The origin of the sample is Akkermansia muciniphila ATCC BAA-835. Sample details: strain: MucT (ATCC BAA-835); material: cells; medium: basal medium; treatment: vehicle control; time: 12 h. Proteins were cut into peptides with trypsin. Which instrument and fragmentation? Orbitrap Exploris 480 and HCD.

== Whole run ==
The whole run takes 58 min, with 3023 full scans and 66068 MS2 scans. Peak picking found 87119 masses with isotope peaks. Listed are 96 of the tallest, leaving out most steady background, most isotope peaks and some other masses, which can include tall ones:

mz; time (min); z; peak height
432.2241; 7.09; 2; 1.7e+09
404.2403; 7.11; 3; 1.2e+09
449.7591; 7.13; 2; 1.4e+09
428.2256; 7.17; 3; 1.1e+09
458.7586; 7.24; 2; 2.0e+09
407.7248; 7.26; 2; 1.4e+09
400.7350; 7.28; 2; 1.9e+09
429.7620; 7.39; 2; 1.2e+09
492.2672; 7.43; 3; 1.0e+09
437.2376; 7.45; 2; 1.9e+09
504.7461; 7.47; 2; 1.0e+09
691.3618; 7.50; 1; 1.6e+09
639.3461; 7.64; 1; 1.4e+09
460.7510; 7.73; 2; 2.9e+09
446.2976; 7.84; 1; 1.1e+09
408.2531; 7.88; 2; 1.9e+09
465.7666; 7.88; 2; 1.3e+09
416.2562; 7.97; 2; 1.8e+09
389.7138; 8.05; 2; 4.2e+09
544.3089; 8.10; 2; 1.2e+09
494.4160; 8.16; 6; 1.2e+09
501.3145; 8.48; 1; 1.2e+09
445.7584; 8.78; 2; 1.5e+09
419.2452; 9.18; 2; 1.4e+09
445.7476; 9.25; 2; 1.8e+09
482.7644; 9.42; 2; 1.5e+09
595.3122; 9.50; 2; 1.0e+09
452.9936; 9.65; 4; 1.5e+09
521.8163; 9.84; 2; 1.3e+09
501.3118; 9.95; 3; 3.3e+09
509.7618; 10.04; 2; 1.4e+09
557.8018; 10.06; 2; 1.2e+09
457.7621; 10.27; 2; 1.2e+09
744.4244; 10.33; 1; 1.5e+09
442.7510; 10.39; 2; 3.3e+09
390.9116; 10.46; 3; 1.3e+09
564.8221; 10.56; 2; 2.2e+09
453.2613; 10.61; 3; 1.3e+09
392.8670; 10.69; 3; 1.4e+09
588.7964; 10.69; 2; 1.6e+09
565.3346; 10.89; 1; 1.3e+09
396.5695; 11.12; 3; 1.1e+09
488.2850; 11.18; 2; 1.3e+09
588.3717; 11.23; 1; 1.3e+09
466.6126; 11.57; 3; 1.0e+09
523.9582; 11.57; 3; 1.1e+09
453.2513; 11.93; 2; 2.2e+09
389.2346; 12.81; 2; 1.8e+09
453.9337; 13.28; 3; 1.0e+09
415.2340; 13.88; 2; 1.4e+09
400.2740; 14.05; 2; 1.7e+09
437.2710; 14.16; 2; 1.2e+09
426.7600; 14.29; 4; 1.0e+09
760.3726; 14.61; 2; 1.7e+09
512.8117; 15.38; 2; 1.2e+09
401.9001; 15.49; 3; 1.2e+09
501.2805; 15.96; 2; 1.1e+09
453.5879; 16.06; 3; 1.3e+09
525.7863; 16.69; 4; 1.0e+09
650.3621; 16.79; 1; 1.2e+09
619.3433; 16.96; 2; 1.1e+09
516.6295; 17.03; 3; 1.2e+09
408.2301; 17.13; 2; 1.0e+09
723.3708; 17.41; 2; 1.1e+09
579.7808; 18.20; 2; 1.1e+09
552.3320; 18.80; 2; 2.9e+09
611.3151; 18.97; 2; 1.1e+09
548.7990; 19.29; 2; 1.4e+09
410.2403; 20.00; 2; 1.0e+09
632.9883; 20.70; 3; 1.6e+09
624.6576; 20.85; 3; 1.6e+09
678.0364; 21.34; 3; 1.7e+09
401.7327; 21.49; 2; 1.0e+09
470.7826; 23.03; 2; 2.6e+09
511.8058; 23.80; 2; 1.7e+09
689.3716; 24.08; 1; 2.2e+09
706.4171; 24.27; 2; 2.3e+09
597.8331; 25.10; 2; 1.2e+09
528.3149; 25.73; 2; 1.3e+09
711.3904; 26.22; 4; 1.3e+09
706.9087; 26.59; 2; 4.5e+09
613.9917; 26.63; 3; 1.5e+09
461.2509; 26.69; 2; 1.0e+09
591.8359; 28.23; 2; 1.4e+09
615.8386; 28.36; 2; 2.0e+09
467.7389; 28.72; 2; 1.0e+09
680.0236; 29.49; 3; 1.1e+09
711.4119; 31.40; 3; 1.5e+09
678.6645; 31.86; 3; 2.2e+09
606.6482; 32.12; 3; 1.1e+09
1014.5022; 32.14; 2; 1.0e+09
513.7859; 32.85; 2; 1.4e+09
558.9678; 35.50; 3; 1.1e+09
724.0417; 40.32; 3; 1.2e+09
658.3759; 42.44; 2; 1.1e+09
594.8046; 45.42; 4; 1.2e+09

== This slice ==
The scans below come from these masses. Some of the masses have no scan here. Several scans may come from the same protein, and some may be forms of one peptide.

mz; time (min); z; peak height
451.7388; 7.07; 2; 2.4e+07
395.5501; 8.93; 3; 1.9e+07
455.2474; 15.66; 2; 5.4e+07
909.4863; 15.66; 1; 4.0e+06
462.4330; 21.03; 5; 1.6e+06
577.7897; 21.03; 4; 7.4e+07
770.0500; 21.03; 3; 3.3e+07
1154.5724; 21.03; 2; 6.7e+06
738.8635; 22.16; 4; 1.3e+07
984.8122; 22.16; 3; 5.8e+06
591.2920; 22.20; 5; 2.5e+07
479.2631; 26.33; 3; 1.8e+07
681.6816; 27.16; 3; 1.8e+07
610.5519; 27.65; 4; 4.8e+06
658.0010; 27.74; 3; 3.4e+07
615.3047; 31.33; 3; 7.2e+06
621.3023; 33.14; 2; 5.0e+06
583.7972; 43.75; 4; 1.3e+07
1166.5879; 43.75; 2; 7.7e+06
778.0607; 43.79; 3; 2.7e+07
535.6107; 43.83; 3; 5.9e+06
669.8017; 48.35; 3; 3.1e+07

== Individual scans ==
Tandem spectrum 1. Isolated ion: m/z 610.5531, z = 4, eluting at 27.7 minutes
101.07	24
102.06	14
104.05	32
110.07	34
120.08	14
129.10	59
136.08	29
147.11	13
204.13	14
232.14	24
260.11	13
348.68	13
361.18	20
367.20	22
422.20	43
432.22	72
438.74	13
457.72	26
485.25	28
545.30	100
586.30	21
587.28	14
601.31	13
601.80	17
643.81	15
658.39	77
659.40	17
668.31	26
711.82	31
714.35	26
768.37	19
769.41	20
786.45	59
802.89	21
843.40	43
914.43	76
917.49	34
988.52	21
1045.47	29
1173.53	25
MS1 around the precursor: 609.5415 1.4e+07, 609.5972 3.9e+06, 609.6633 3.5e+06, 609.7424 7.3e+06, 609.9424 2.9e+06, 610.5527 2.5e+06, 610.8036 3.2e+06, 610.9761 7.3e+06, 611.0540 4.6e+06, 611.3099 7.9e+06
Sequence: HGIKFGTYLSPWDRNNADYGK
Certainty: 90%
Close rivals: none
Fragment annotation:
| m/z | ion |
|---|---|
| 110.07 | H immonium |
| 120.08 | F immonium |
| 129.10 | y1-H2O |
| 136.08 | Y immonium |
| 147.11 | y1 |
| 204.13 | y2 |
| 367.20 | y3 |
| 668.31 | y11++ |
| 711.82 | y12++ |
| 768.37 | y13++ |
Probable second peptide in the scan: REAQTQEAMQLLAEGR [z=3] - y2 232.14, y3 361.18, y4 432.22, b4 485.25, y5 545.30, b5 586.30, y6 658.39, b6 714.35, y7 786.45, b7 843.40, b8 914.43, y8 917.49, y9 988.52, b9 1045.47, b10 1173.53

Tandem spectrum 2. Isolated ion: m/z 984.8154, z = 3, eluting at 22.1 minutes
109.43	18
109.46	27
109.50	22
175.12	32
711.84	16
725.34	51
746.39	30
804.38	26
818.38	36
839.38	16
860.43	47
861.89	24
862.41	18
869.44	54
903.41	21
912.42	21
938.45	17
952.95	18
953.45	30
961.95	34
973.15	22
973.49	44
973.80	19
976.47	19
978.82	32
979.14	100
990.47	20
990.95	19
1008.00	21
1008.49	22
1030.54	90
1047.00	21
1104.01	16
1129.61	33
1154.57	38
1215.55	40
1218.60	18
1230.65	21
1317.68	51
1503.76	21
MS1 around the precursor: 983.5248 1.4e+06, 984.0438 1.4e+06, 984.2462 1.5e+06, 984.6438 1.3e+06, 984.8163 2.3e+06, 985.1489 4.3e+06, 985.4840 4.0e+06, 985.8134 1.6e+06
Sequence: WGGSEKGHVNYPHWSTVGLNGGGGGTGKR
Certainty: 99%
Close rivals: none
Fragment annotation:
| m/z | ion |
|---|---|
| 175.12 | y1 |
| 725.34 | b13++ |
| 746.39 | y9 |
| 818.38 | b14++ |
| 839.38 | b8 |
| 860.43 | y10 |
| 861.89 | b15++ |
| 869.44 | y18++ |
| 903.41 | b16-H2O++ |
| 912.42 | b16++ |
| 938.45 | b9 |
| 952.95 | b17-H2O++ |
| 953.45 | b17-H2O++ isotope |
| 961.95 | b17++ |
| 978.82 | parent-H2O+++ |
| 979.14 | parent-NH3+++ |
| 990.47 | b18++ |
| 1008.00 | y20++ |
| 1030.54 | y12 |
| 1047.00 | b19++ |
| 1129.61 | y13 |
| 1154.57 | y23++ |
| 1215.55 | b11 |
| 1230.65 | y14 |
| 1317.68 | y15 |
| 1503.76 | y16 |

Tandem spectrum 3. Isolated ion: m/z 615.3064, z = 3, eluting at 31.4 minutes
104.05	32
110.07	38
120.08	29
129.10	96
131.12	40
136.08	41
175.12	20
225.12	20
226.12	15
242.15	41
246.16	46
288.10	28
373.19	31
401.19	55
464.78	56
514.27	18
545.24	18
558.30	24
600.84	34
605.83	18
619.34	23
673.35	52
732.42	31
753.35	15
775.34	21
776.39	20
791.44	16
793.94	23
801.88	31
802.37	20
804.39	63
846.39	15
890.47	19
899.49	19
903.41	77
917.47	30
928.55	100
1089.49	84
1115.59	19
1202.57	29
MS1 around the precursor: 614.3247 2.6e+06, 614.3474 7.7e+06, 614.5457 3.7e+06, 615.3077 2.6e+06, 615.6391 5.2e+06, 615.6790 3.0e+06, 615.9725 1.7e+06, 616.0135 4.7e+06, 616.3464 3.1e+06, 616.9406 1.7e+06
Sequence: IQPSCIIWGAGHYGDAR
Certainty: 90%
Close rivals: none
Fragment annotation:
| m/z | ion |
|---|---|
| 110.07 | H immonium |
| 136.08 | Y immonium |
| 175.12 | y1 |
| 225.12 | b2-NH3 |
| 242.15 | b2 |
| 246.16 | y2 |
| 288.10 | internal PSC |
| 401.19 | y4-NH3 |
| 514.27 | internal PSCII |
| 545.24 | y10++ |
| 753.35 | y14++ |
| 801.88 | y15++ |
| 846.39 | y8 |
| 903.41 | y9 |
| 1089.49 | y10 |
| 1202.57 | y11 |

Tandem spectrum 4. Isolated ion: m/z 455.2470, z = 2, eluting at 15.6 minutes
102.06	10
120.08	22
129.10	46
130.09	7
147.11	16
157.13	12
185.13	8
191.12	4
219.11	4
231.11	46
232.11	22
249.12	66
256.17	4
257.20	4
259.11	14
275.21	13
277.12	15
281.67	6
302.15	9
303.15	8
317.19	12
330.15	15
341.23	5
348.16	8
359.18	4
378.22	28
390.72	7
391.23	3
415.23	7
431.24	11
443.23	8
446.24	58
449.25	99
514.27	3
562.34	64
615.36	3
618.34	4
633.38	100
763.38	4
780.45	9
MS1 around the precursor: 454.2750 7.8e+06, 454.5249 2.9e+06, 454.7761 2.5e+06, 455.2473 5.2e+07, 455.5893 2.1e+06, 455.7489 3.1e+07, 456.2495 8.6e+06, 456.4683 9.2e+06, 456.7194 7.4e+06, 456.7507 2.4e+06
Sequence: EFALACKK
Certainty: 99%
Close rivals: none
Fragment annotation:
| m/z | ion |
|---|---|
| 102.06 | a1 |
| 120.08 | F immonium |
| 129.10 | y1-H2O |
| 130.09 | y1-NH3 |
| 147.11 | y1 |
| 157.13 | internal AL-CO |
| 185.13 | internal AL |
| 191.12 | internal FA-CO |
| 219.11 | internal FA |
| 232.11 | internal CK |
| 249.12 | a2 |
| 256.17 | internal ALA |
| 257.20 | y2-H2O |
| 259.11 | b2-H2O |
| 275.21 | y2 |
| 277.12 | b2 |
| 281.67 | y5++ |
| 303.15 | internal ACK |
| 317.19 | y6++ |
| 330.15 | b3-H2O |
| 348.16 | b3 |
| 359.18 | internal ALAC |
| 378.22 | y3 |
| 390.72 | y7++ |
| 431.24 | y4-H2O |
| 443.23 | b4-H2O |
| 446.24 | parent-H2O++ |
| 449.25 | y4 |
| 514.27 | b5-H2O |
| 562.34 | y5 |
| 633.38 | y6 |
| 763.38 | b7 |
| 780.45 | y7 |

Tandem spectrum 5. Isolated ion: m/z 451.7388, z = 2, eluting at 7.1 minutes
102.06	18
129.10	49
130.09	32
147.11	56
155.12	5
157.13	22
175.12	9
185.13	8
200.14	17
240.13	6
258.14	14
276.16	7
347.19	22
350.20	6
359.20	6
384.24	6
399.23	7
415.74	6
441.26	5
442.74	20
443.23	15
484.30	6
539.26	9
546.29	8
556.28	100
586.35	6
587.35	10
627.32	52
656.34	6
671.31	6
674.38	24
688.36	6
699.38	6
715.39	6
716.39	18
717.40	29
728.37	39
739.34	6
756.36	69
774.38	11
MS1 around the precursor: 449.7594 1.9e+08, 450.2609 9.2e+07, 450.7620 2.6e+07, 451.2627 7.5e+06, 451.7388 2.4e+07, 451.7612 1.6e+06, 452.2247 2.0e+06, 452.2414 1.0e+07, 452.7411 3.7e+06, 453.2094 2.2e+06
Sequence: RNIGDAEK
Certainty: 99%
Close rivals: none
Fragment annotation:
| m/z | ion |
|---|---|
| 102.06 | E immonium |
| 129.10 | y1-H2O |
| 130.09 | y1-NH3 |
| 147.11 | y1 |
| 258.14 | y2-H2O |
| 276.16 | y2 |
| 347.19 | y3 |
| 384.24 | b3 |
| 441.26 | b4 |
| 539.26 | b5-NH3 |
| 556.28 | b5 |
| 627.32 | b6 |
| 728.37 | a7 |
| 739.34 | b7-NH3 |
| 756.36 | b7 |

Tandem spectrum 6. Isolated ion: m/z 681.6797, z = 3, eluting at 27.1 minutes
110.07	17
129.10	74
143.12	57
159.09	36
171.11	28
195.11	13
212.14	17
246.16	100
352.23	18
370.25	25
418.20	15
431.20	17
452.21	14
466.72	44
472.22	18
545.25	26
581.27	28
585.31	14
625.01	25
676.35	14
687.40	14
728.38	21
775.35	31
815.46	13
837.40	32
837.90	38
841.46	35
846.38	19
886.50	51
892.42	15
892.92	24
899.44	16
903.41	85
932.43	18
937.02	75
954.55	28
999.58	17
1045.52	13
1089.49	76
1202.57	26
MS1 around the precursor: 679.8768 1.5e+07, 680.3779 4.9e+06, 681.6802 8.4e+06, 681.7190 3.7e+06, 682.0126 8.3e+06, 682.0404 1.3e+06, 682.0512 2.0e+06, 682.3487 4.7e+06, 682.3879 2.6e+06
Relative to scan 3, the neutral mass is about 199.12 Da heavier. The peaks in common include that scan's y2, y8, y9, y10, y10++ and y11.
Sequence: KIQPSC[Propionamide]IIWGAGHYGDAR
Certainty: 70%
Close rivals: none
Fragment annotation:
| m/z | ion |
|---|---|
| 110.07 | H immonium |
| 159.09 | W immonium |
| 246.16 | y2 |
| 352.23 | b3-H2O |
| 370.25 | b3 |
| 418.20 | y4 |
| 452.21 | y9++ |
| 472.22 | internal PSC[Propionamide]I |
| 545.25 | y10++ |
| 581.27 | y5 |
| 585.31 | internal PSC[Propionamide]II |
| 728.38 | b6 |
| 775.35 | y7 |
| 837.40 | y15++ |
| 837.90 | y15++ isotope |
| 841.46 | b7 |
| 846.38 | y8 |
| 892.42 | y16-H2O++ |
| 892.92 | y16-NH3++ |
| 899.44 | b16++ |
| 903.41 | y9 |
| 954.55 | b8 |
| 1089.49 | y10 |
| 1202.57 | y11 |

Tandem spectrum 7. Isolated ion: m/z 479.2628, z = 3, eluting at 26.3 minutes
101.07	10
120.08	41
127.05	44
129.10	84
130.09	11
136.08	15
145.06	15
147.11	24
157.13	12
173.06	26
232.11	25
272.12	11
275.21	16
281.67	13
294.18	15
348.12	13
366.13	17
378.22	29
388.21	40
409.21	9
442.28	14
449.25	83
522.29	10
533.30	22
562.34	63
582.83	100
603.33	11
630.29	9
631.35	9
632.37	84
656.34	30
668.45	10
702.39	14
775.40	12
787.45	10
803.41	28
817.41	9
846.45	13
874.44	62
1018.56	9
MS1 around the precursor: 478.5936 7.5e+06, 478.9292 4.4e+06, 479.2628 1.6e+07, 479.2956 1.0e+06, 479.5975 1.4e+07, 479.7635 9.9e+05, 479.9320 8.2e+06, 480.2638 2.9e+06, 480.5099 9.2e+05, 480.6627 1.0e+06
Relative to scan 4, the neutral mass is about 526.29 Da heavier. Shared peaks include that scan's y1, y2, y3, y4, y5 and y5++. Shifted by that mass: that scan's b2 to 803.41 (b7 here), b3 to 874.44 (b8 here).
Sequence: GDVVREFALACKK
Certainty: 99%
Close rivals: none
Fragment annotation:
| m/z | ion |
|---|---|
| 120.08 | F immonium |
| 129.10 | y1-H2O |
| 130.09 | y1-NH3 |
| 145.06 | a2 |
| 147.11 | y1 |
| 173.06 | b2 |
| 232.11 | internal CK |
| 272.12 | b3 |
| 275.21 | y2 |
| 281.67 | y5++ |
| 378.22 | y3 |
| 449.25 | y4 |
| 533.30 | y9++ |
| 562.34 | y5 |
| 582.83 | y10++ |
| 632.37 | y11++ |
| 656.34 | b6 |
| 803.41 | b7 |
| 846.45 | a8 |
| 874.44 | b8 |

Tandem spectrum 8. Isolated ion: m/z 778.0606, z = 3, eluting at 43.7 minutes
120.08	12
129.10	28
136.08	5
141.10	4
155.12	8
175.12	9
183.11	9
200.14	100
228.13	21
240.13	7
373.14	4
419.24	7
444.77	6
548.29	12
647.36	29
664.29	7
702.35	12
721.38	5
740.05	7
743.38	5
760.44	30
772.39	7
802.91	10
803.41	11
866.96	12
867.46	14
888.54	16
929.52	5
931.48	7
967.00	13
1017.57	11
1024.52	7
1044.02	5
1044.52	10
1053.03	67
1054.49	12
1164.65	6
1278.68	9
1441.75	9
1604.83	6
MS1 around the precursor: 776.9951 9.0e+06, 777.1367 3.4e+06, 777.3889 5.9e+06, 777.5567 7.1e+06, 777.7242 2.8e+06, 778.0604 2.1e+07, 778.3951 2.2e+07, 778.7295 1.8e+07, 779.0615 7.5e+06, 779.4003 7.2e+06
Sequence: NIGDAEKYYNFEKIVEMIR
Certainty: 99%
Close rivals: none
Fragment annotation:
| m/z | ion |
|---|---|
| 120.08 | F immonium |
| 136.08 | Y immonium |
| 175.12 | y1 |
| 200.14 | a2 |
| 228.13 | b2 |
| 373.14 | internal GDAE |
| 419.24 | y3 |
| 444.77 | y7++ |
| 548.29 | y4 |
| 647.36 | y5 |
| 702.35 | y17+++ |
| 721.38 | y11++ |
| 740.05 | y18+++ |
| 760.44 | y6 |
| 772.39 | parent-NH3+++ |
| 802.91 | y12++ |
| 803.41 | y12++ isotope |
| 866.96 | y13++ |
| 867.46 | y13++ isotope |
| 888.54 | y7 |
| 931.48 | y14++ |
| 967.00 | y15++ |
| 1017.57 | y8 |
| 1024.52 | y16++ |
| 1044.02 | y17-H2O++ |
| 1044.52 | y17-NH3++ |
| 1053.03 | y17++ |
| 1054.49 | b9 |
| 1164.65 | y9 |
| 1278.68 | y10 |
| 1441.75 | y11 |
| 1604.83 | y12 |

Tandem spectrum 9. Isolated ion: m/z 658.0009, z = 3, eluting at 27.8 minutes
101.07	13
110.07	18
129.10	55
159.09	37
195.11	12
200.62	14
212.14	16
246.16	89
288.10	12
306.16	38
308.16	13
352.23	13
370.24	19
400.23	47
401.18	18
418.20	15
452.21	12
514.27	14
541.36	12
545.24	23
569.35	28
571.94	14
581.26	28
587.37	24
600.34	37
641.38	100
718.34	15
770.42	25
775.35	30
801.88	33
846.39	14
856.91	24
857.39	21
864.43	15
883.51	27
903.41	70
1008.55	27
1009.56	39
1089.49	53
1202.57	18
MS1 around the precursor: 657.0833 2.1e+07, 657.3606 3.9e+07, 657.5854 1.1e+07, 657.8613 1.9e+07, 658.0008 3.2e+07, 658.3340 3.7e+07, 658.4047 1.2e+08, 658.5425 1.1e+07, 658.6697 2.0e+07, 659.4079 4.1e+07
Against scan 3, the neutral mass is about 128.08 Da heavier. Recurring here: that scan's y2, y8, y9, y10, y10++, y11 and y15++.
Sequence: KIQPSCIIWGAGHYGDAR
Certainty: 99%
Close rivals: none
Fragment annotation:
| m/z | ion |
|---|---|
| 101.07 | Q immonium |
| 110.07 | H immonium |
| 159.09 | W immonium |
| 246.16 | y2 |
| 288.10 | internal PSC |
| 352.23 | b3-H2O |
| 370.24 | b3 |
| 401.18 | y4-NH3 |
| 418.20 | y4 |
| 452.21 | y9++ |
| 514.27 | internal PSCII |
| 545.24 | y10++ |
| 581.26 | y5 |
| 770.42 | b7 |
| 775.35 | y7 |
| 801.88 | y15++ |
| 846.39 | y8 |
| 856.91 | y16-H2O++ |
| 857.39 | y16-NH3++ |
| 883.51 | b8 |
| 903.41 | y9 |
| 1089.49 | y10 |
| 1202.57 | y11 |

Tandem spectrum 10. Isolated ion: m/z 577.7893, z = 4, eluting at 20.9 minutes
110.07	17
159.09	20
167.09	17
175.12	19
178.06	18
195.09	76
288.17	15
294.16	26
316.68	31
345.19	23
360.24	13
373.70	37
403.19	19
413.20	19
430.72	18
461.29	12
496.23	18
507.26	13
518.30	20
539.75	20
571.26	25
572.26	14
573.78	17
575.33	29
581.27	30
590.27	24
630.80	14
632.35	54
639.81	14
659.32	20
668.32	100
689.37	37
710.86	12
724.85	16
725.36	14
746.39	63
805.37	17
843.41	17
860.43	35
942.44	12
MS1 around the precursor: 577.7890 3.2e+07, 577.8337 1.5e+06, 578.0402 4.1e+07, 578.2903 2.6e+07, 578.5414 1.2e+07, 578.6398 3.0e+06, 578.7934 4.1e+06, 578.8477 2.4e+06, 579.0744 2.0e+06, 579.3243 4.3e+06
Relative to scan 2, this peptide measures about 644.30 Da lighter. The peaks in common include scan 2's y1, y9 and y10. Moved by the same mass, divided by the ion's charge: scan 2's b8 to 195.09 (b2 here), b9 to 294.16 (b3 here), b11 to 571.26 (b5 here), b13++ to 403.19 (b7++ here), b14++ to 496.23 (b8++ here).
Sequence: GHVNYPHWSTVGLNGGGGGTGKR
Certainty: 99%
Close rivals: none
Fragment annotation:
| m/z | ion |
|---|---|
| 110.07 | H immonium |
| 159.09 | W immonium |
| 167.09 | a2 |
| 175.12 | y1 |
| 195.09 | b2 |
| 288.17 | y6++ |
| 294.16 | b3 |
| 316.68 | y7++ |
| 345.19 | y8++ |
| 360.24 | y3 |
| 373.70 | y9++ |
| 403.19 | b7++ |
| 430.72 | y10++ |
| 461.29 | y4 |
| 496.23 | b8++ |
| 507.26 | y12-NH3++ |
| 518.30 | y5 |
| 539.75 | b9++ |
| 571.26 | b5 |
| 575.33 | y6 |
| 581.27 | b10-H2O++ |
| 590.27 | b10++ |
| 630.80 | b11-H2O++ |
| 632.35 | y7 |
| 639.81 | b11++ |
| 668.32 | b6 |
| 689.37 | y8 |
| 746.39 | y9 |
| 805.37 | b7 |
| 843.41 | y10-NH3 |
| 860.43 | y10 |

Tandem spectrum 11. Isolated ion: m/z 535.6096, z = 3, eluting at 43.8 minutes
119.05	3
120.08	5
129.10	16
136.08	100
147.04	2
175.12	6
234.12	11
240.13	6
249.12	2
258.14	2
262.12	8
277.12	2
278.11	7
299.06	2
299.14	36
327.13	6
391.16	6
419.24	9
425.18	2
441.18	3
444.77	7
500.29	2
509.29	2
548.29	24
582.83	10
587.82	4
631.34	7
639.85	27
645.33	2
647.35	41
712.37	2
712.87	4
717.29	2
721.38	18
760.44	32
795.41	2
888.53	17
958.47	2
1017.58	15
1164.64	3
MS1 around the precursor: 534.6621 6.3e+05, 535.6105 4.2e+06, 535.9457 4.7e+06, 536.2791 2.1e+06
Relative to scan 8, this peptide measures about 727.35 Da lighter. Recurring here: that scan's y4, y5, y6, y7, y7++, y8, y9 and y11++. Shifted by that mass: scan 8's b9 to 327.13 (b2 here).
Sequence: YYNFEKIVEMIR
Certainty: 99%
Close rivals: none
Fragment annotation:
| m/z | ion |
|---|---|
| 120.08 | F immonium |
| 136.08 | Y immonium |
| 175.12 | y1 |
| 234.12 | internal NF-CO |
| 240.13 | internal EK-H2O |
| 249.12 | internal FE-CO |
| 258.14 | internal EK |
| 262.12 | internal NF |
| 277.12 | internal FE |
| 278.11 | internal YN |
| 299.14 | a2 |
| 327.13 | b2 |
| 391.16 | internal NFE |
| 419.24 | y3 |
| 425.18 | internal YNF |
| 441.18 | b3 |
| 444.77 | y7++ |
| 500.29 | y8-H2O++ |
| 509.29 | y8++ |
| 548.29 | y4 |
| 582.83 | y9++ |
| 631.34 | y10-NH3++ |
| 639.85 | y10++ |
| 647.35 | y5 |
| 712.37 | y11-H2O++ |
| 712.87 | y11-NH3++ |
| 717.29 | b5 |
| 721.38 | y11++ |
| 760.44 | y6 |
| 888.53 | y7 |
| 958.47 | b7 |
| 1017.58 | y8 |
| 1164.64 | y9 |

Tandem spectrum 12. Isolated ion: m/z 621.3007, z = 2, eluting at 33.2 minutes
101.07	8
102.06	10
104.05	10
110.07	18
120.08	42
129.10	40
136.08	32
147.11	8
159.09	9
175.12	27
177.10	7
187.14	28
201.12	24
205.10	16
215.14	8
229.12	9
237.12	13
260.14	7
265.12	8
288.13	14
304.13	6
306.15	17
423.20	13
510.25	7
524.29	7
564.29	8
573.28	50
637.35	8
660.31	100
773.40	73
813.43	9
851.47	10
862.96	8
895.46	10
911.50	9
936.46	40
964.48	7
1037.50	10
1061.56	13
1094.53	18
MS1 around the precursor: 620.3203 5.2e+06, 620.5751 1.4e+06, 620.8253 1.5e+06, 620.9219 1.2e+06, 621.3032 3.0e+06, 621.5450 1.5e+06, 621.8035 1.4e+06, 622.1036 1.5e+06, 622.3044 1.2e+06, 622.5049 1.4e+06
Sequence: FGTYLSPWDR
Certainty: 99%
Close rivals: none
Fragment annotation:
| m/z | ion |
|---|---|
| 120.08 | F immonium |
| 136.08 | Y immonium |
| 159.09 | W immonium |
| 175.12 | y1 |
| 177.10 | a2 |
| 201.12 | internal LS |
| 205.10 | b2 |
| 237.12 | internal TY-CO |
| 265.12 | internal TY |
| 288.13 | b3-H2O |
| 306.15 | b3 |
| 510.25 | y8-H2O++ |
| 573.28 | y4 |
| 660.31 | y5 |
| 773.40 | y6 |
| 936.46 | y7 |
| 1037.50 | y8 |
| 1094.53 | y9 |

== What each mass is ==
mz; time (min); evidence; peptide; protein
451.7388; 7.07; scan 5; RNIGDAEK; alpha-L-fucosidase (B2UNB9)
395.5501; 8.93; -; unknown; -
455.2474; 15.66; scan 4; EFALACKK; alpha-L-fucosidase (B2UNB9)
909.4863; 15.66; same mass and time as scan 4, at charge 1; EFALACKK; alpha-L-fucosidase (B2UNB9)
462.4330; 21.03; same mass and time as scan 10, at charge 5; GHVNYPHWSTVGLNGGGGGTGKR; alpha-L-fucosidase (B2UNB9)
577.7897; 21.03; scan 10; GHVNYPHWSTVGLNGGGGGTGKR; alpha-L-fucosidase (B2UNB9)
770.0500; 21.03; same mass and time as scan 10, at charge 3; GHVNYPHWSTVGLNGGGGGTGKR; alpha-L-fucosidase (B2UNB9)
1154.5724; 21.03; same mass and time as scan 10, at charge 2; GHVNYPHWSTVGLNGGGGGTGKR; alpha-L-fucosidase (B2UNB9)
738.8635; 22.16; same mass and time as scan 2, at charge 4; WGGSEKGHVNYPHWSTVGLNGGGGGTGKR; alpha-L-fucosidase (B2UNB9)
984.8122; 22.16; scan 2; WGGSEKGHVNYPHWSTVGLNGGGGGTGKR; alpha-L-fucosidase (B2UNB9)
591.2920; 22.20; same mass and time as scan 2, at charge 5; WGGSEKGHVNYPHWSTVGLNGGGGGTGKR; alpha-L-fucosidase (B2UNB9)
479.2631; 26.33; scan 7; GDVVREFALACKK; alpha-L-fucosidase (B2UNB9)
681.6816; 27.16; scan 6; KIQPSC[Propionamide]IIWGAGHYGDAR (uncertain); alpha-L-fucosidase (B2UNB9), if the peptide is right
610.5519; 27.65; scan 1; HGIKFGTYLSPWDRNNADYGK; alpha-L-fucosidase (B2UNB9)
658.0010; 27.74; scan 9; KIQPSCIIWGAGHYGDAR; alpha-L-fucosidase (B2UNB9)
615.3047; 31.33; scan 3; IQPSCIIWGAGHYGDAR; alpha-L-fucosidase (B2UNB9)
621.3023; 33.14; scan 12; FGTYLSPWDR; alpha-L-fucosidase (B2UNB9)
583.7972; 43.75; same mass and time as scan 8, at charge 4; NIGDAEKYYNFEKIVEMIR; alpha-L-fucosidase (B2UNB9)
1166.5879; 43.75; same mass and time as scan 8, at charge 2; NIGDAEKYYNFEKIVEMIR; alpha-L-fucosidase (B2UNB9)
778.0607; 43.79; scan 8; NIGDAEKYYNFEKIVEMIR; alpha-L-fucosidase (B2UNB9)
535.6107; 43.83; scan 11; YYNFEKIVEMIR; alpha-L-fucosidase (B2UNB9)
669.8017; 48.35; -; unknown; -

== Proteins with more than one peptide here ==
- Scans 1, 2, 3, 4, 5, 7, 8, 9, 10, 11 and 12: 11 peptides of alpha-L-fucosidase (Amuc_0392, B2UNB9). These scans cover residues 142-175 and 218-284 of its 709 residues. Scan 6 may belong here too.